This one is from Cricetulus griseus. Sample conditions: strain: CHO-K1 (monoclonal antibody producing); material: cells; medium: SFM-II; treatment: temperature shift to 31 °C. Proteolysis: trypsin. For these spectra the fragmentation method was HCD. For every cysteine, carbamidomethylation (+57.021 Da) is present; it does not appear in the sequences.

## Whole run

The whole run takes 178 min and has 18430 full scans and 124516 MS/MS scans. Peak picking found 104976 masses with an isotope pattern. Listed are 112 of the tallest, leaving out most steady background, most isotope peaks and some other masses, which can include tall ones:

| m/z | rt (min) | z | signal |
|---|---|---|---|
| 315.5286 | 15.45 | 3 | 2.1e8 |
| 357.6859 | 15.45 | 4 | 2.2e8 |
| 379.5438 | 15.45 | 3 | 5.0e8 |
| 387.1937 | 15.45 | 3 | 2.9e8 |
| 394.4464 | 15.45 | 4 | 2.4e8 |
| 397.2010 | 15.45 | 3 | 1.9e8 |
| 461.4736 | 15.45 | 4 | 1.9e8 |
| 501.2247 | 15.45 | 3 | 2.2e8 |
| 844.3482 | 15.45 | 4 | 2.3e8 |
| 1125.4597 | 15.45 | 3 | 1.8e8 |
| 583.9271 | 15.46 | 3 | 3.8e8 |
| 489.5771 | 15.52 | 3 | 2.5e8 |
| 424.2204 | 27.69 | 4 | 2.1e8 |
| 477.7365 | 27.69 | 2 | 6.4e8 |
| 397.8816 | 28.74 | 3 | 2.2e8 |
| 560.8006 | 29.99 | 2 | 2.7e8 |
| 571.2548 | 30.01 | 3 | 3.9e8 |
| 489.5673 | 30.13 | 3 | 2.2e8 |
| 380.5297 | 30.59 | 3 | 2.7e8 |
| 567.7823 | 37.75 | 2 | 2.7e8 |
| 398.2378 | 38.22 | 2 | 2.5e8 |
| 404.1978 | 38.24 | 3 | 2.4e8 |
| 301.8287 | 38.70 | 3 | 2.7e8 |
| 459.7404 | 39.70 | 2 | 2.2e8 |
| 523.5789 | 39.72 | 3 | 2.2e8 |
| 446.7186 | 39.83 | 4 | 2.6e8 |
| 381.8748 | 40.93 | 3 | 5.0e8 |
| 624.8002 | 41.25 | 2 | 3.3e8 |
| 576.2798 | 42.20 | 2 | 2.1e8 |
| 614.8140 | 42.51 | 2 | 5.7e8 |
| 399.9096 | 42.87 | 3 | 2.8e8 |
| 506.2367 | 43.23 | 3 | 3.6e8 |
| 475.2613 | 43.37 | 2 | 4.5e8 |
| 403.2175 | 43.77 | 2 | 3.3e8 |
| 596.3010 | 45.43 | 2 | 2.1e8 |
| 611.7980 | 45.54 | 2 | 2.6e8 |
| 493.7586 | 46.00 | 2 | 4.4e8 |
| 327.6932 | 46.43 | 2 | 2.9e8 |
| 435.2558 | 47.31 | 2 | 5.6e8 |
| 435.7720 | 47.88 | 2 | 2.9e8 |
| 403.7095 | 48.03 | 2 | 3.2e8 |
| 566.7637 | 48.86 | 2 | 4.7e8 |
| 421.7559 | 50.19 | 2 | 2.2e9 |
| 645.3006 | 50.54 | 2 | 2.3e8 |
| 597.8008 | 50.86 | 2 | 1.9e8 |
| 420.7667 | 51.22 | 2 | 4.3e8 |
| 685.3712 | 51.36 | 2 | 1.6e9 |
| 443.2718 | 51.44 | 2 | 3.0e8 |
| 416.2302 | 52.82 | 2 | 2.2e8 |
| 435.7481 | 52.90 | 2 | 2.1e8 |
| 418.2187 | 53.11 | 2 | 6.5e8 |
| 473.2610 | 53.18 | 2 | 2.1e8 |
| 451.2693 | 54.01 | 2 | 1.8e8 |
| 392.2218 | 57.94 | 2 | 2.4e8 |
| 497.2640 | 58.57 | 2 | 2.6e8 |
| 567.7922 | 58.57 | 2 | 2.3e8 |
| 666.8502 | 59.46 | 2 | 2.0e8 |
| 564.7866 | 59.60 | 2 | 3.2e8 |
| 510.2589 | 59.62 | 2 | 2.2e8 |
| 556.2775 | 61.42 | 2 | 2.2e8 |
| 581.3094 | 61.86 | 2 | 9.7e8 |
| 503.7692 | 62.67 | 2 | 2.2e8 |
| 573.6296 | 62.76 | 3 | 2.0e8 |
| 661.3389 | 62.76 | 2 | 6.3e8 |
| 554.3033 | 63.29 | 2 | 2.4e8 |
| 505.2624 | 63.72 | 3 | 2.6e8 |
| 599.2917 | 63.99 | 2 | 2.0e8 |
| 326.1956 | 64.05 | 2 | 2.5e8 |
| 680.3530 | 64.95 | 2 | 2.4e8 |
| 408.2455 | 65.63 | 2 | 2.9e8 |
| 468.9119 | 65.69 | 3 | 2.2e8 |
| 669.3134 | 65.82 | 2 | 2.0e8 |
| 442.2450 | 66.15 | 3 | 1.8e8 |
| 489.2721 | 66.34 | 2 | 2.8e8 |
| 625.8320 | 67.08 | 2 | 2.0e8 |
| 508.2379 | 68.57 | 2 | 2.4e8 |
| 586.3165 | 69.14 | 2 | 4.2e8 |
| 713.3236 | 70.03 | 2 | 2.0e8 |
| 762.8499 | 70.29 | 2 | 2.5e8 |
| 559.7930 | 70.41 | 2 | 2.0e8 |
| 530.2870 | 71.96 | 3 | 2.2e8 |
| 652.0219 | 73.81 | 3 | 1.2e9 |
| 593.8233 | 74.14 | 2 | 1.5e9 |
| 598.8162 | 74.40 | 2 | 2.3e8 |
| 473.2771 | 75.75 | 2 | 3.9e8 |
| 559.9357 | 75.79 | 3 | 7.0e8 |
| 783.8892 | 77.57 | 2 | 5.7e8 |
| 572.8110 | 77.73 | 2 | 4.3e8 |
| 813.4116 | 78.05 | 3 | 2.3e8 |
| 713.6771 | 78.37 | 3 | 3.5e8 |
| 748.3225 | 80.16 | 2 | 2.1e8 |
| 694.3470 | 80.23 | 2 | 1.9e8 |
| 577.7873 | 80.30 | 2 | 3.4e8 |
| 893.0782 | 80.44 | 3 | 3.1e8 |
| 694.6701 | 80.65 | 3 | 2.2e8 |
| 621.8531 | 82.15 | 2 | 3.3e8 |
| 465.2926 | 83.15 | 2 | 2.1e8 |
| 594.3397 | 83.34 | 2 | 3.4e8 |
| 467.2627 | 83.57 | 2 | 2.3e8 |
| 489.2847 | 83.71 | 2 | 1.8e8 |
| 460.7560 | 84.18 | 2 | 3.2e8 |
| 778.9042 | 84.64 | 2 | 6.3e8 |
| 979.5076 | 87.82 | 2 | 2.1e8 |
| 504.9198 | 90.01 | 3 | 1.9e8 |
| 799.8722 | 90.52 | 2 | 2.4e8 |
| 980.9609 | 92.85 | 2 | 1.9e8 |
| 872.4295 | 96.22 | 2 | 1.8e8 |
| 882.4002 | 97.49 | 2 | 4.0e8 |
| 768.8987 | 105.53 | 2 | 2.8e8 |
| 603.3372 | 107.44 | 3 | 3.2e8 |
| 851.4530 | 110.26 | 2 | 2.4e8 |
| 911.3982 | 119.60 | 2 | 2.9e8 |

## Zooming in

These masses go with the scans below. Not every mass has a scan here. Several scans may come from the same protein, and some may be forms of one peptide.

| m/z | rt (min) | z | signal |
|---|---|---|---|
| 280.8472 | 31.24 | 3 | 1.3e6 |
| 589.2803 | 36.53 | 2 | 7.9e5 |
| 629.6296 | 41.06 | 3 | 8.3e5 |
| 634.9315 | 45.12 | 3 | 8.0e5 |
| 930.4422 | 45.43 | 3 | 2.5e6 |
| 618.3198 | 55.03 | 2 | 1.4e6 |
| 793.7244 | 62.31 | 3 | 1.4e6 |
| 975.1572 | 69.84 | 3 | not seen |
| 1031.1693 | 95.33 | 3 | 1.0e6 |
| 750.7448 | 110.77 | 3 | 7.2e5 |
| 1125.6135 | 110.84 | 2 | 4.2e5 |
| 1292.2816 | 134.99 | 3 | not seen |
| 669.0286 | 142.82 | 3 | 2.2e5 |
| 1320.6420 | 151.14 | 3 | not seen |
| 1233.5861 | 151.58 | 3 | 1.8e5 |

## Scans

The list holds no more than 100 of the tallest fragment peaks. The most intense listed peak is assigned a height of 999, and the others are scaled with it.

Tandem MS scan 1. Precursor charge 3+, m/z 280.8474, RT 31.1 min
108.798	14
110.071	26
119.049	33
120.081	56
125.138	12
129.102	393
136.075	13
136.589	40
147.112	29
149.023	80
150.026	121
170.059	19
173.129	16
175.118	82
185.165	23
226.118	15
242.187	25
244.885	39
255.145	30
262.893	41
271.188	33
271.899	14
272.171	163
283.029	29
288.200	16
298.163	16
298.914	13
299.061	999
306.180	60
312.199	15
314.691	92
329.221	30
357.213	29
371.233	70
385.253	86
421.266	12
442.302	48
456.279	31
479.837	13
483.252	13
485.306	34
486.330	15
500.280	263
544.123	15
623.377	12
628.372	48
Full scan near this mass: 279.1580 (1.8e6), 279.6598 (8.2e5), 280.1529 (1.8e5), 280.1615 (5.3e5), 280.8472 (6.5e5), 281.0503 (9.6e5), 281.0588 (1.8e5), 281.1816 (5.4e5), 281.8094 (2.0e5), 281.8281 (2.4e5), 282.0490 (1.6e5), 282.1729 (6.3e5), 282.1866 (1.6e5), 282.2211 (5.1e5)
Peptide call: VLKDLPR (prob. 99%)
Peak identities:
y2++: 136.589
y1: 175.118
a2: 185.165
y2-NH3: 255.145
y2: 272.171
y5-NH3++: 306.180
y5++: 314.691
internal LKD: 357.213
y6++: 371.233
y3: 385.253
b4: 456.279
y4-NH3: 483.252
y4: 500.280
y5: 628.372

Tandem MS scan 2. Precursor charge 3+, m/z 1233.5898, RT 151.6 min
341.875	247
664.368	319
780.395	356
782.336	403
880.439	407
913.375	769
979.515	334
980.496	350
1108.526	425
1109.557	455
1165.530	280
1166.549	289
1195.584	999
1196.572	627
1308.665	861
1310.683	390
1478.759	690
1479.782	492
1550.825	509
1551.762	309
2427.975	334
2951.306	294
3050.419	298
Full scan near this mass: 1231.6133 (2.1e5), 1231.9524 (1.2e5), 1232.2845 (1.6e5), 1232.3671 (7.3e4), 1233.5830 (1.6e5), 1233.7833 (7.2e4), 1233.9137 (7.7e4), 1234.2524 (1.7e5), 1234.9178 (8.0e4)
Peptide call: TFQEEFMPVETFSEFLDAAGLLSEVTDAEGFLK via the M+1 peak (prob. 90%)
Peak identities:
y6: 664.368
b6: 782.336
y8: 880.439
b7: 913.375
y9: 979.515
y11: 1195.584
y12: 1308.665
y14: 1478.759

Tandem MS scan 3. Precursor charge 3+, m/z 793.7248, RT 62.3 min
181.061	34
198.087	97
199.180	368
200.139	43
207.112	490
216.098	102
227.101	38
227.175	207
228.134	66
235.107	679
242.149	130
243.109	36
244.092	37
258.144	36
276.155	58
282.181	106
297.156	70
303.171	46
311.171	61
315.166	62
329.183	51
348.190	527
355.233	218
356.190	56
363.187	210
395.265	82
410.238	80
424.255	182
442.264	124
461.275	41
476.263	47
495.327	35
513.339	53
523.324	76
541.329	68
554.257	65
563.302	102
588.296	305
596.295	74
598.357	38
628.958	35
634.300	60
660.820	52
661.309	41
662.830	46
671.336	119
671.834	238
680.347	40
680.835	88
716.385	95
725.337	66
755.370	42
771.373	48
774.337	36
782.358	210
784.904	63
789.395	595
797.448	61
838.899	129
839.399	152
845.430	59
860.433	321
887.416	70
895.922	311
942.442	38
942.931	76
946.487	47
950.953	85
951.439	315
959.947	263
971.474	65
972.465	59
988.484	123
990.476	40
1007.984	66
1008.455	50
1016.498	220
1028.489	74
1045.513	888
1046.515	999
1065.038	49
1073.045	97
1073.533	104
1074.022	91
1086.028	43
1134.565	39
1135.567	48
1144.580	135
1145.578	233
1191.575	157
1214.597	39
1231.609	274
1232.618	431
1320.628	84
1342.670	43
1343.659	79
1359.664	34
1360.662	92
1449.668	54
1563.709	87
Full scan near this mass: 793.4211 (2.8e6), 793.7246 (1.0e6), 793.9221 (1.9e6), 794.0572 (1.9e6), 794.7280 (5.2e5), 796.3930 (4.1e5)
Peptide call: AYLLQNLNEEGSTTEKPSQEK (prob. 99%)
Peak identities:
a2: 207.112
b2: 235.107
y2-H2O: 258.144
y2: 276.155
b3: 348.190
internal LQN: 356.190
b4: 461.275
y5: 588.296
y11++: 596.295
y12++: 660.820
y6: 716.385
y13++: 725.337
y14++: 782.358
y15++: 838.899
y15++ iso1: 839.399
y7: 845.430
y16-NH3++: 887.416
y16++: 895.922
y8: 946.487
y17-H2O++: 950.953
y17-NH3++: 951.439
y17++: 959.947
b18++: 988.484
y18-NH3++: 1007.984
y18++: 1016.498
y19++: 1073.045
y10: 1134.565
y10 iso1: 1135.567
y11: 1191.575
y12: 1320.628
y13: 1449.668
y14: 1563.709
Likely also present: LLQSVGQAPESISEK (2+), giving b2 227.175, b3 355.233, y3 363.187, b4 442.264, y5 563.302, b6 598.357, y7 789.395, b8 797.448, y8 860.433, y10 1045.513, y11 1144.580, y12 1231.609, y13 1359.664

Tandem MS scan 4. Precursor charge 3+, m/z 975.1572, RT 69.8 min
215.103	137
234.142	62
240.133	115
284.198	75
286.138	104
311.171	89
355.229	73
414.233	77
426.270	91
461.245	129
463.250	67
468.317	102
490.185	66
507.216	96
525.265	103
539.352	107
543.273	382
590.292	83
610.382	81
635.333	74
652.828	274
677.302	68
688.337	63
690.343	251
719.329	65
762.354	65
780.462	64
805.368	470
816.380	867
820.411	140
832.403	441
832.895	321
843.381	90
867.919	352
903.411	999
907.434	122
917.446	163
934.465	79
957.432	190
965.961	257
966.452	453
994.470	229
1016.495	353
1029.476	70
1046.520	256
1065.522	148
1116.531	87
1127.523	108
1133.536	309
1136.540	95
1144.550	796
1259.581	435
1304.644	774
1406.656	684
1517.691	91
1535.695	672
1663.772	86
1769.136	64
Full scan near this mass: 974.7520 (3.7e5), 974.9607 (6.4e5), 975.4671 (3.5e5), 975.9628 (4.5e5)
Peptide call: VLAALAASTGSSSVASSSAPAAASSGQATTQSK via the M+1 peak (prob. 90%)
Peak identities:
y2: 234.142
b3: 284.198
b4: 355.229
y4: 463.250
b5: 468.317
b6: 539.352
b7: 610.382
y6: 635.333
y14++: 652.828
y15++: 688.337
b9-H2O: 780.462
y8: 820.411
y9: 907.434
y10: 994.470
y11: 1065.522
y12: 1136.540
y14: 1304.644

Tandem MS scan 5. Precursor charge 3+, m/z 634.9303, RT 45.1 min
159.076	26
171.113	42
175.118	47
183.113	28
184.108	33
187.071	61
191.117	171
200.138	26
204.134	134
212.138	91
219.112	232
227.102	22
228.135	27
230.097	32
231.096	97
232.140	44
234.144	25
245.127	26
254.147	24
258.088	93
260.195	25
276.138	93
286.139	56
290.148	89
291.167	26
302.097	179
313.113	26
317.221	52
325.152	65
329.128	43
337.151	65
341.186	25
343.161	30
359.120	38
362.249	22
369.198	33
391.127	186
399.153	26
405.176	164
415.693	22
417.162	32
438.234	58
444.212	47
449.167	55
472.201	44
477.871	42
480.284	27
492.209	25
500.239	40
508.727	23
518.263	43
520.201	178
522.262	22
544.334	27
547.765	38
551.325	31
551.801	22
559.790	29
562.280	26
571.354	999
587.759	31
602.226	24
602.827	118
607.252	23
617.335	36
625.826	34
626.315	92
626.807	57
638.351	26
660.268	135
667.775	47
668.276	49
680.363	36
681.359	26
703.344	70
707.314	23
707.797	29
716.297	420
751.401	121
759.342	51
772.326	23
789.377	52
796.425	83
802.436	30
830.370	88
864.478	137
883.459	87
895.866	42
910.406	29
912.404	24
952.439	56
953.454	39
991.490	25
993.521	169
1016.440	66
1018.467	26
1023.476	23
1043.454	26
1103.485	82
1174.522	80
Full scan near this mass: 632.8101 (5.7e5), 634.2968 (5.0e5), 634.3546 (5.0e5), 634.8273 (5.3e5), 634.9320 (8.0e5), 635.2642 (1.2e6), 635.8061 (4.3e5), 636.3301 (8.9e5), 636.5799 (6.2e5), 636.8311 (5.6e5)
Peptide call: LGDGEPCASGEAVCMHGR (prob. 99%)
Peak identities:
b2: 171.113
y1: 175.118
y2: 232.140
b3: 286.139
internal DGE: 302.097
b4-H2O: 325.152
internal PCA: 329.128
b4: 343.161
internal GDGE: 359.120
y3: 369.198
internal DGEP: 399.153
y7++: 415.693
a5: 444.212
b5: 472.201
y4: 500.239
y9++: 508.727
y11++: 587.759
internal PCASGE: 602.226
y5: 660.268
y12++: 667.775
y12++ iso1: 668.276
y13-NH3++: 707.797
y13++: 716.297
y6: 759.342
y7: 830.370
y9: 1016.440
y10: 1103.485
y11: 1174.522

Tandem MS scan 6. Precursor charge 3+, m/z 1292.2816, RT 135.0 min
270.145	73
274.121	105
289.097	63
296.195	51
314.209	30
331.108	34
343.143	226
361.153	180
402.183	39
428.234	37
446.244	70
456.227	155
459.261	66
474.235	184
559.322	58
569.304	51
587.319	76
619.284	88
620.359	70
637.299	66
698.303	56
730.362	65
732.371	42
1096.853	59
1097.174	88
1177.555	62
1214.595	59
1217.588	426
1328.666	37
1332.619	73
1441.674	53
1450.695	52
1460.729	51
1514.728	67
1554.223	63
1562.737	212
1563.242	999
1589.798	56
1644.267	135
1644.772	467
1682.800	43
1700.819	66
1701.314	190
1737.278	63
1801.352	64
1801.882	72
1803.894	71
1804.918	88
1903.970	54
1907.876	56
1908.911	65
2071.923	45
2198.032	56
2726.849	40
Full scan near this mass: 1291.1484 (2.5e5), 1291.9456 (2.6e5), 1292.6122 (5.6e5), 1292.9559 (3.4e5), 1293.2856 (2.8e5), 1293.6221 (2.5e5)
Peptide call: LCSIIYPEEN[Deamidated]EVTEFFVTLEKDPQQEDFLQGR (prob. 35%) / LCSIIYPEENEVTEFFVTLEKDPQQEDFLQGR via the M+1 peak (prob. 5%)
A deamidated peptide is hard to tell from a heavier isotope of the unmodified one.
Peak identities under the best match:
b2: 274.121
internal SII-H2O: 296.195
internal SII: 314.209
b3-H2O: 343.143
b3: 361.153
a4: 446.244
b4-H2O: 456.227
b4: 474.235
b5-H2O: 569.304
b5: 587.319
y5: 620.359
b6-H2O: 732.371
y10: 1217.588
y11: 1332.619
y24-NH3++: 1441.674
y12: 1460.729
y25++: 1514.728
y26-H2O++: 1554.223
y26++: 1563.242
y27++: 1644.772
y28++: 1701.314
y30++: 1801.352
y15: 1803.894
b17: 2071.923

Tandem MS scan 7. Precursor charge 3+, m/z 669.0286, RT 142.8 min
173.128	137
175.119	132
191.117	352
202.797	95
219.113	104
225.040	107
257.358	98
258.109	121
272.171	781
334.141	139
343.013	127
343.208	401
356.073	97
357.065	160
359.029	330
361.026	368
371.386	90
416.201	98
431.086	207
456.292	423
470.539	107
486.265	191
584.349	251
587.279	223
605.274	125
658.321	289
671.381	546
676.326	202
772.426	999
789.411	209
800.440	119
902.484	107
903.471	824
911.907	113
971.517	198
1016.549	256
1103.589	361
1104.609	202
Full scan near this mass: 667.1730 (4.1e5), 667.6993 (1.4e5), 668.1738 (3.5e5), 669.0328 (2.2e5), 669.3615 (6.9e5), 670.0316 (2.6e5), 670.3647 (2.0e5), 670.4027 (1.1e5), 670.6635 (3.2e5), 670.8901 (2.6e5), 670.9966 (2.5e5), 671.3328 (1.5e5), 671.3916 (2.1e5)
Peptide call: FADAASLLLSLMTSQIAPR (prob. 99%)
Peak identities:
y1: 175.119
a2: 191.117
b2: 219.113
internal ADA: 258.109
y2: 272.171
b3: 334.141
y3: 343.208
y4: 456.292
y5: 584.349
b7-H2O: 658.321
y6: 671.381
b7: 676.326
y7: 772.426
b8: 789.411
b9: 902.484
y8: 903.471
b10-H2O: 971.517
y9: 1016.549
y10: 1103.589

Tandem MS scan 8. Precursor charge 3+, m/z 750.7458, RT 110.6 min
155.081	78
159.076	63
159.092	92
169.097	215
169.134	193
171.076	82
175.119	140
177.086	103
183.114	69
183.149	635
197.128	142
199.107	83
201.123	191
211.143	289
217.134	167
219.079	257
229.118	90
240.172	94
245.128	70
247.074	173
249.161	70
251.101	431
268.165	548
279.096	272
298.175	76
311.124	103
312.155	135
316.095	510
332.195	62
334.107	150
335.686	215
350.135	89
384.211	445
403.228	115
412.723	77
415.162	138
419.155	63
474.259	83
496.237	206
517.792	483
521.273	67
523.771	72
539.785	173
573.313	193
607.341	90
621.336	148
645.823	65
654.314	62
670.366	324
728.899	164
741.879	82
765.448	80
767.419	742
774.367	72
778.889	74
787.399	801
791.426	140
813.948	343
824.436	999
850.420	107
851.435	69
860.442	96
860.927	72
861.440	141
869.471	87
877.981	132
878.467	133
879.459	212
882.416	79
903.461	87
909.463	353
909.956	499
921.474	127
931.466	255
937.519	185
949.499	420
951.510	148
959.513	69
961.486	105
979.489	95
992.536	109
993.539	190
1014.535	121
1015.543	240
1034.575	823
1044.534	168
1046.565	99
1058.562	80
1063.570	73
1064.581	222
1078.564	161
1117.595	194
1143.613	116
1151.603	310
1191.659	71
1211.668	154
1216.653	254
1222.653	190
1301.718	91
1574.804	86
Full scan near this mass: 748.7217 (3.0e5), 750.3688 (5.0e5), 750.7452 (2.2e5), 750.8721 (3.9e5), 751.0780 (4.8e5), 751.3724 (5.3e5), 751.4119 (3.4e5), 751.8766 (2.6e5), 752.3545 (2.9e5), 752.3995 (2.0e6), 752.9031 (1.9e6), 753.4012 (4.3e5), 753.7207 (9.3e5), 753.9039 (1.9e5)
Peptide call: ASPSPVDPVVPAVPIGPPPPGFR (prob. 99%)
Peak identities:
b2: 159.076
y1: 175.119
internal VPA: 268.165
internal PVD: 312.155
y6++: 335.686
y7++: 384.211
y8++: 412.723
internal PSPVD: 496.237
y10++: 517.792
b6-H2O: 521.273
y5: 573.313
internal PVDPVV: 607.341
b7: 654.314
y6: 670.366
y7: 767.419
y8: 824.436
b9: 850.420
y9: 937.519
b10: 949.499
y10: 1034.575
b11: 1046.565
b12: 1117.595
b13: 1216.653
y13: 1301.718
Likely also present: DYASALDTFIAGQK (2+), giving b2 279.096, y3 332.195, b3 350.135, y4 403.228, y8 879.459, y9 992.536, y10 1063.570

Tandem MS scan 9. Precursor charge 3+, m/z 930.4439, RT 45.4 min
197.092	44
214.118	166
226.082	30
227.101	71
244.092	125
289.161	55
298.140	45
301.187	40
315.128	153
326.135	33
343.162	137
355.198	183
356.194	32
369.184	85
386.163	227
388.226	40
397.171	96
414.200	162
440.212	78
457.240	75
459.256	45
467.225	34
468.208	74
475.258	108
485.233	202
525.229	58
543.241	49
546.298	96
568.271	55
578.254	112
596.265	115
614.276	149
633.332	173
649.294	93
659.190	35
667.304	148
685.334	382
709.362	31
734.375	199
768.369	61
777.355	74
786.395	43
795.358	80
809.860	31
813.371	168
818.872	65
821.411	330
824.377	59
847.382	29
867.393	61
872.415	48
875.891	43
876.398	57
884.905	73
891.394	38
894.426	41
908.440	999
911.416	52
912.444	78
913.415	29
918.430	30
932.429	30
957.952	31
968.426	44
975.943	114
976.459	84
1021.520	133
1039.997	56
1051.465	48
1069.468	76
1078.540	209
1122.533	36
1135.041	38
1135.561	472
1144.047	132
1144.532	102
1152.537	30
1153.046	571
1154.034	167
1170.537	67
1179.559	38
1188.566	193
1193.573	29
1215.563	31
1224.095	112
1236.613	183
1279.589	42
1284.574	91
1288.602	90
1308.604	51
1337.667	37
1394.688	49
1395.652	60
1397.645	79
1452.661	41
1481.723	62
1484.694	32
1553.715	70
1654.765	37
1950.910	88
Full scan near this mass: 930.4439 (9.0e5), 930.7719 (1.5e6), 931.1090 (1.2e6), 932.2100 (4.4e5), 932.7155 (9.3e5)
Peptide call: VNEAAPEKPQEDSGTTGGISSTSASVNR (prob. 99%)
Peak identities:
b2-NH3: 197.092
b2: 214.118
internal NE-H2O: 226.082
internal PE: 227.101
internal NE: 244.092
y2: 289.161
internal APE: 298.140
internal NEA: 315.128
b3-NH3: 326.135
b3: 343.162
internal PEK: 355.198
internal NEAA: 386.163
y3: 388.226
b4-NH3: 397.171
b4: 414.200
a5: 457.240
b5-H2O: 467.225
b5-NH3: 468.208
y4: 475.258
b5: 485.233
y5: 546.298
y6: 633.332
y7: 734.375
b15++: 777.355
b16-H2O++: 818.872
y8: 821.411
b17-H2O++: 847.382
b18-H2O++: 875.891
b18-NH3++: 876.398
b18++: 884.905
y9: 908.440
y19-H2O++: 918.430
b19-H2O++: 932.429
y20++: 975.943
b20-NH3++: 976.459
y10: 1021.520
y21++: 1039.997
y11: 1078.540
b23++: 1122.533
y12: 1135.561
y23-H2O++: 1144.047
y23-NH3++: 1144.532
y23++: 1153.046
y24-H2O++: 1179.559
y24++: 1188.566
b11: 1193.573
y25-NH3++: 1215.563
y25++: 1224.095
y13: 1236.613
y26-H2O++: 1279.589
y26++: 1288.602
b12: 1308.604
y14: 1337.667
y15: 1394.688
b13: 1395.652
b14: 1452.661
y16: 1481.723
b15: 1553.715
b16: 1654.765
y20: 1950.910

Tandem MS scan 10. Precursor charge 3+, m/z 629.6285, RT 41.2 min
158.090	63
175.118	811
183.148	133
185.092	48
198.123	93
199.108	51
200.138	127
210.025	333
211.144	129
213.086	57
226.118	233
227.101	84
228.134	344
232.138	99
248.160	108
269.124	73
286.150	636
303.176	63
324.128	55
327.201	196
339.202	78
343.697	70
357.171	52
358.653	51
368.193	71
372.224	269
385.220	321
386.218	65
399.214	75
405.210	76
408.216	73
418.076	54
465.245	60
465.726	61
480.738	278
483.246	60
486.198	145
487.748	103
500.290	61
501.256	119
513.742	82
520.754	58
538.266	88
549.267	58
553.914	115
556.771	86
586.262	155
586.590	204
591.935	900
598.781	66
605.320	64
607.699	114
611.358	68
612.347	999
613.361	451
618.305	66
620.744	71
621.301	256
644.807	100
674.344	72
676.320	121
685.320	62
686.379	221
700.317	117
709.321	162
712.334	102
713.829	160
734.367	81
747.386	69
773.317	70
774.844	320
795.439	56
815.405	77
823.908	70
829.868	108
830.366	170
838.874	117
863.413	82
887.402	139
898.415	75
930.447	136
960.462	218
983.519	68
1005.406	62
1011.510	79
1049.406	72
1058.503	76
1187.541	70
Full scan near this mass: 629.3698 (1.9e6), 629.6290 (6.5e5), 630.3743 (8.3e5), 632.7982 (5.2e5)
Peptide call: LPQMETEGADEGKEPQK (prob. 99%)
Peak identities:
a2: 183.148
b2: 211.144
b3: 339.202
y6++: 343.697
y3: 372.224
y7-H2O++: 399.214
y7++: 408.216
y8++: 465.726
internal PQME: 486.198
y9++: 501.256
y10-H2O++: 520.754
y16+++: 591.935
y5-H2O: 611.358
y5-NH3: 612.347
y12++: 644.807
y6: 686.379
y13-H2O++: 700.317
y13++: 709.321
y14++: 774.844
y15-H2O++: 829.868
y15-NH3++: 830.366
y15++: 838.874
y16++: 887.402
y8: 930.447
y10: 1058.503
y11: 1187.541

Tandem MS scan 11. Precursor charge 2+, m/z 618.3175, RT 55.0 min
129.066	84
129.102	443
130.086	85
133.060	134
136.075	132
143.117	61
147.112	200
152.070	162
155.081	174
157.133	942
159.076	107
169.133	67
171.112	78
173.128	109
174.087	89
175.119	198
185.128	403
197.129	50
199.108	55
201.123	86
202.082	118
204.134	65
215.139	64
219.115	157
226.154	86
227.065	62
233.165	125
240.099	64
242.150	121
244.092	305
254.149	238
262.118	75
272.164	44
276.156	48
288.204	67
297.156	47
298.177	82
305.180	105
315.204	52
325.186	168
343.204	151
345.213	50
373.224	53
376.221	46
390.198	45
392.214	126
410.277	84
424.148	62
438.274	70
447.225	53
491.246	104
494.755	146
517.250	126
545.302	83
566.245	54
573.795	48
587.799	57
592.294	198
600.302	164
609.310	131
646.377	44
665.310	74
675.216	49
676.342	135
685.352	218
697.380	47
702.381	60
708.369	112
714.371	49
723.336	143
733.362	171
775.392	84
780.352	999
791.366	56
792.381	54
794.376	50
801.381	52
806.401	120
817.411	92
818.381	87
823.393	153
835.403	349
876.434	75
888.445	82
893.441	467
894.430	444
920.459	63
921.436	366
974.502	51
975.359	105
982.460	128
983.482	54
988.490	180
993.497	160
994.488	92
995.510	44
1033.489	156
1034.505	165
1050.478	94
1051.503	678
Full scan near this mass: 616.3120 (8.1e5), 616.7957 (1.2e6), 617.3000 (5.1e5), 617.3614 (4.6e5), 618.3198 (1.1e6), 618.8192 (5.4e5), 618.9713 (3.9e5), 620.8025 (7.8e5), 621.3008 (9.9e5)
Peptide call: ALGTLGMTTNEK (prob. 99%)
Peak identities:
y1-H2O: 129.102
y1-NH3: 130.086
y1: 147.112
a2: 157.133
b2: 185.128
b3: 242.150
y2: 276.156
a4: 315.204
b4-H2O: 325.186
b4: 343.204
y3: 390.198
b5-H2O: 438.274
y8++: 447.225
y4: 491.246
y10-H2O++: 517.250
y11-H2O++: 573.795
y5: 592.294
parent-H2O++: 609.310
y6: 723.336
y7: 780.352
y8: 893.441
y9: 994.488
y10-H2O: 1033.489
y10: 1051.503

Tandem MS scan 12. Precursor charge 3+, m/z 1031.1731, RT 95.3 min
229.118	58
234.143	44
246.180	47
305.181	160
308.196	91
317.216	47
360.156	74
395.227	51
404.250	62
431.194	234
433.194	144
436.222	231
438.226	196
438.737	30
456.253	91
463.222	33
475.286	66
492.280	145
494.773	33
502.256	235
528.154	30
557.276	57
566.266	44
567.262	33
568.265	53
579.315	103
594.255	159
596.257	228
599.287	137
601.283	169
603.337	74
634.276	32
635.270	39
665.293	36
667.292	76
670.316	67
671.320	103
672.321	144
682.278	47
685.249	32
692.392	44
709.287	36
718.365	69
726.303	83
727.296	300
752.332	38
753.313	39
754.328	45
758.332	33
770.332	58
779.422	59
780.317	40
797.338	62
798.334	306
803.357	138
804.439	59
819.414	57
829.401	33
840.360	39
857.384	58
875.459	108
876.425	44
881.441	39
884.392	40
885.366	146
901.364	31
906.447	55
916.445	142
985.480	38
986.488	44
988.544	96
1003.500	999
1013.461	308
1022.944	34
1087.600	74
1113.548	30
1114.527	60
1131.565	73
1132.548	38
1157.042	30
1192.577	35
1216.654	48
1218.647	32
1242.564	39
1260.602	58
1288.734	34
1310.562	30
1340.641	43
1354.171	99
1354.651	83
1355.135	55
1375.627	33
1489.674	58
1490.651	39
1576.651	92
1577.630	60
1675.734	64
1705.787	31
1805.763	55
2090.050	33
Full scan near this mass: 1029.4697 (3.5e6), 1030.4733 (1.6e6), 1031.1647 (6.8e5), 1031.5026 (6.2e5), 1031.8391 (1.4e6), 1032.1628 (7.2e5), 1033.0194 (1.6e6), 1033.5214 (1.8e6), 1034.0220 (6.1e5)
Peptide call: TVPSPPISPQALVEGENDEQPSTDQASAVK (prob. 99%)
Peak identities:
y2: 246.180
internal PPI: 308.196
y3: 317.216
internal SPPI: 395.227
y4: 404.250
y5: 475.286
internal PSPPI: 492.280
y10++: 502.256
y11-H2O++: 557.276
b6: 579.315
y6: 603.337
b7: 692.392
y7: 718.365
b8: 779.422
y8: 819.414
y9: 906.447
y10-H2O: 985.480
y10-NH3: 986.488
y10: 1003.500
y11-H2O: 1113.548
y11-NH3: 1114.527
y11: 1131.565
y22++: 1157.042
y12: 1260.602
y26++: 1354.171
y13: 1375.627
y14: 1489.674
y16: 1675.734

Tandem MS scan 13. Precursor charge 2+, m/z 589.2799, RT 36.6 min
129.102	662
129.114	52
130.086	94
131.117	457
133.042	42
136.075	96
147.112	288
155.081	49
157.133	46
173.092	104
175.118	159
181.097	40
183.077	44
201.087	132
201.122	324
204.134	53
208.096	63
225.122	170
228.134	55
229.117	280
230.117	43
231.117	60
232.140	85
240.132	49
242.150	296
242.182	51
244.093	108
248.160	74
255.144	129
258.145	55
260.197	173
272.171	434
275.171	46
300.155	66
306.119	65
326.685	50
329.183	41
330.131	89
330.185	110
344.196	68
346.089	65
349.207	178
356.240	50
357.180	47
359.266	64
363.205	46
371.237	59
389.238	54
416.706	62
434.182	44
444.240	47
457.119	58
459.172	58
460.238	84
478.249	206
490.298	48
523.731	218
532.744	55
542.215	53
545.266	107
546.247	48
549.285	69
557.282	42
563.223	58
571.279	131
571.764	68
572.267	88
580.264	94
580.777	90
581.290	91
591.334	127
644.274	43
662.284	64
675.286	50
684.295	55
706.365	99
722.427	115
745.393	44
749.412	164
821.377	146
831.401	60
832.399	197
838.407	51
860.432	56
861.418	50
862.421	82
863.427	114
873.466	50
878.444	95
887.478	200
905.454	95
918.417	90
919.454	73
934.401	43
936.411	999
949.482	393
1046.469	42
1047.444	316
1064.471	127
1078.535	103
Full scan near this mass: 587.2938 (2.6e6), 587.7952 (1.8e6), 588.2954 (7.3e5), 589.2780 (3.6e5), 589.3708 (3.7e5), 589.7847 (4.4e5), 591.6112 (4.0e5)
Peptide call: LQDDDIETTK (prob. 99%)
Peak identities:
y1-H2O: 129.102
y1-NH3: 130.086
y1: 147.112
b2-NH3: 225.122
b2: 242.150
y2: 248.160
a3: 329.183
internal DDD: 346.089
y3: 349.207
b3: 357.180
internal DDDI: 459.172
y4-H2O: 460.238
y4: 478.249
y9-H2O++: 523.731
y9++: 532.744
y5: 591.334
y6: 706.365
y7: 821.377
y8: 936.411
y9-H2O: 1046.469
y9-NH3: 1047.444
y9: 1064.471
Likely also present: VEAETVDSTVK (2+), giving b2 229.117, b3 300.155, y5 549.285, y8 878.444, y9 949.482

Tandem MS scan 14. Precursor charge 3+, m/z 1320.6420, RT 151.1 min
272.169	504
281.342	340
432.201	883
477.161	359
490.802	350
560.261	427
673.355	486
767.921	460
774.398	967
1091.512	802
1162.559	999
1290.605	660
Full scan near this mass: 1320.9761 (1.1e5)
Peptide call: IDLPLPIVASNLMIEFADFYENYQASTETLQCPR via the M+1 peak (prob. 55%)
Peak identities:
y2: 272.169
y3: 432.201
y4: 560.261
y5: 673.355
y6: 774.398
y9: 1091.512
y10: 1162.559
y11: 1290.605

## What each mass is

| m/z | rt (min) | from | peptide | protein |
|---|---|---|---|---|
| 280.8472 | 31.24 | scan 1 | VLKDLPR | Pyruvate carboxylase (A0A8C2LM04) |
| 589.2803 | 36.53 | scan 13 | LQDDDIETTK | Nup85 |
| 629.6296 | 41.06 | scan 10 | LPQMETEGADEGKEPQK | Ubr4 |
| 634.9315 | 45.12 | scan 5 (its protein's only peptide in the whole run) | LGDGEPCASGEAVCMHGR | Adam15 (rests on one peptide) |
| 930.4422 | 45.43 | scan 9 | VNEAAPEKPQEDSGTTGGISSTSASVNR | Ubr4 |
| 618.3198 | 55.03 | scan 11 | ALGTLGMTTNEK | Ubr4 |
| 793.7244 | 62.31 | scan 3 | AYLLQNLNEEGSTTEKPSQEK | Ubr4 |
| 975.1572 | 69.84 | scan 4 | VLAALAASTGSSSVASSSAPAAASSGQATTQSK via the M+1 peak | Ubr4 |
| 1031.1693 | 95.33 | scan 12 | TVPSPPISPQALVEGENDEQPSTDQASAVK | Ubr4 |
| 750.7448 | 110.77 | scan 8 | ASPSPVDPVVPAVPIGPPPPGFR | Pyruvate carboxylase (A0A8C2LM04) |
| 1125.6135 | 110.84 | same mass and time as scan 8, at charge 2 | ASPSPVDPVVPAVPIGPPPPGFR | Pyruvate carboxylase (A0A8C2LM04) |
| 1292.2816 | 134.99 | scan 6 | LCSIIYPEEN[Deamidated]EVTEFFVTLEKDPQQEDFLQGR (only a guess) | Ubr4, if the peptide is right |
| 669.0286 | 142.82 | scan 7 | FADAASLLLSLMTSQIAPR | Nup85 |
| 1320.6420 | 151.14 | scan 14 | IDLPLPIVASNLMIEFADFYENYQASTETLQCPR via the M+1 peak (uncertain) | Ubr4, if the peptide is right |
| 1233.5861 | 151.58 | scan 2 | TFQEEFMPVETFSEFLDAAGLLSEVTDAEGFLK via the M+1 peak | Ubr4 |

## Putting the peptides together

- Scans 1 and 8: 2 peptides of Pyruvate carboxylase (Pc, A0A8C2LM04). These scans cover residues 521-543 and 968-974 of its 1179 residues.
- Scans 2, 3, 4, 9, 10, 11 and 12: 7 peptides of Ubiquitin protein ligase E3 component n-recognin 4 (Ubr4, A0A8C2QKZ6). These scans cover residues 205-234, 1174-1194, 2595-2611, 3331-3363, 3766-3793, 4802-4813 and 5143-5175 of its 5182 residues. Scans 6 and 14 may belong here too.
- Scans 7 and 13: 2 peptides of Nuclear pore complex protein Nup85 (Nup85, A0A9J7GBW9). These scans cover residues 554-572 and 623-632 of its 657 residues.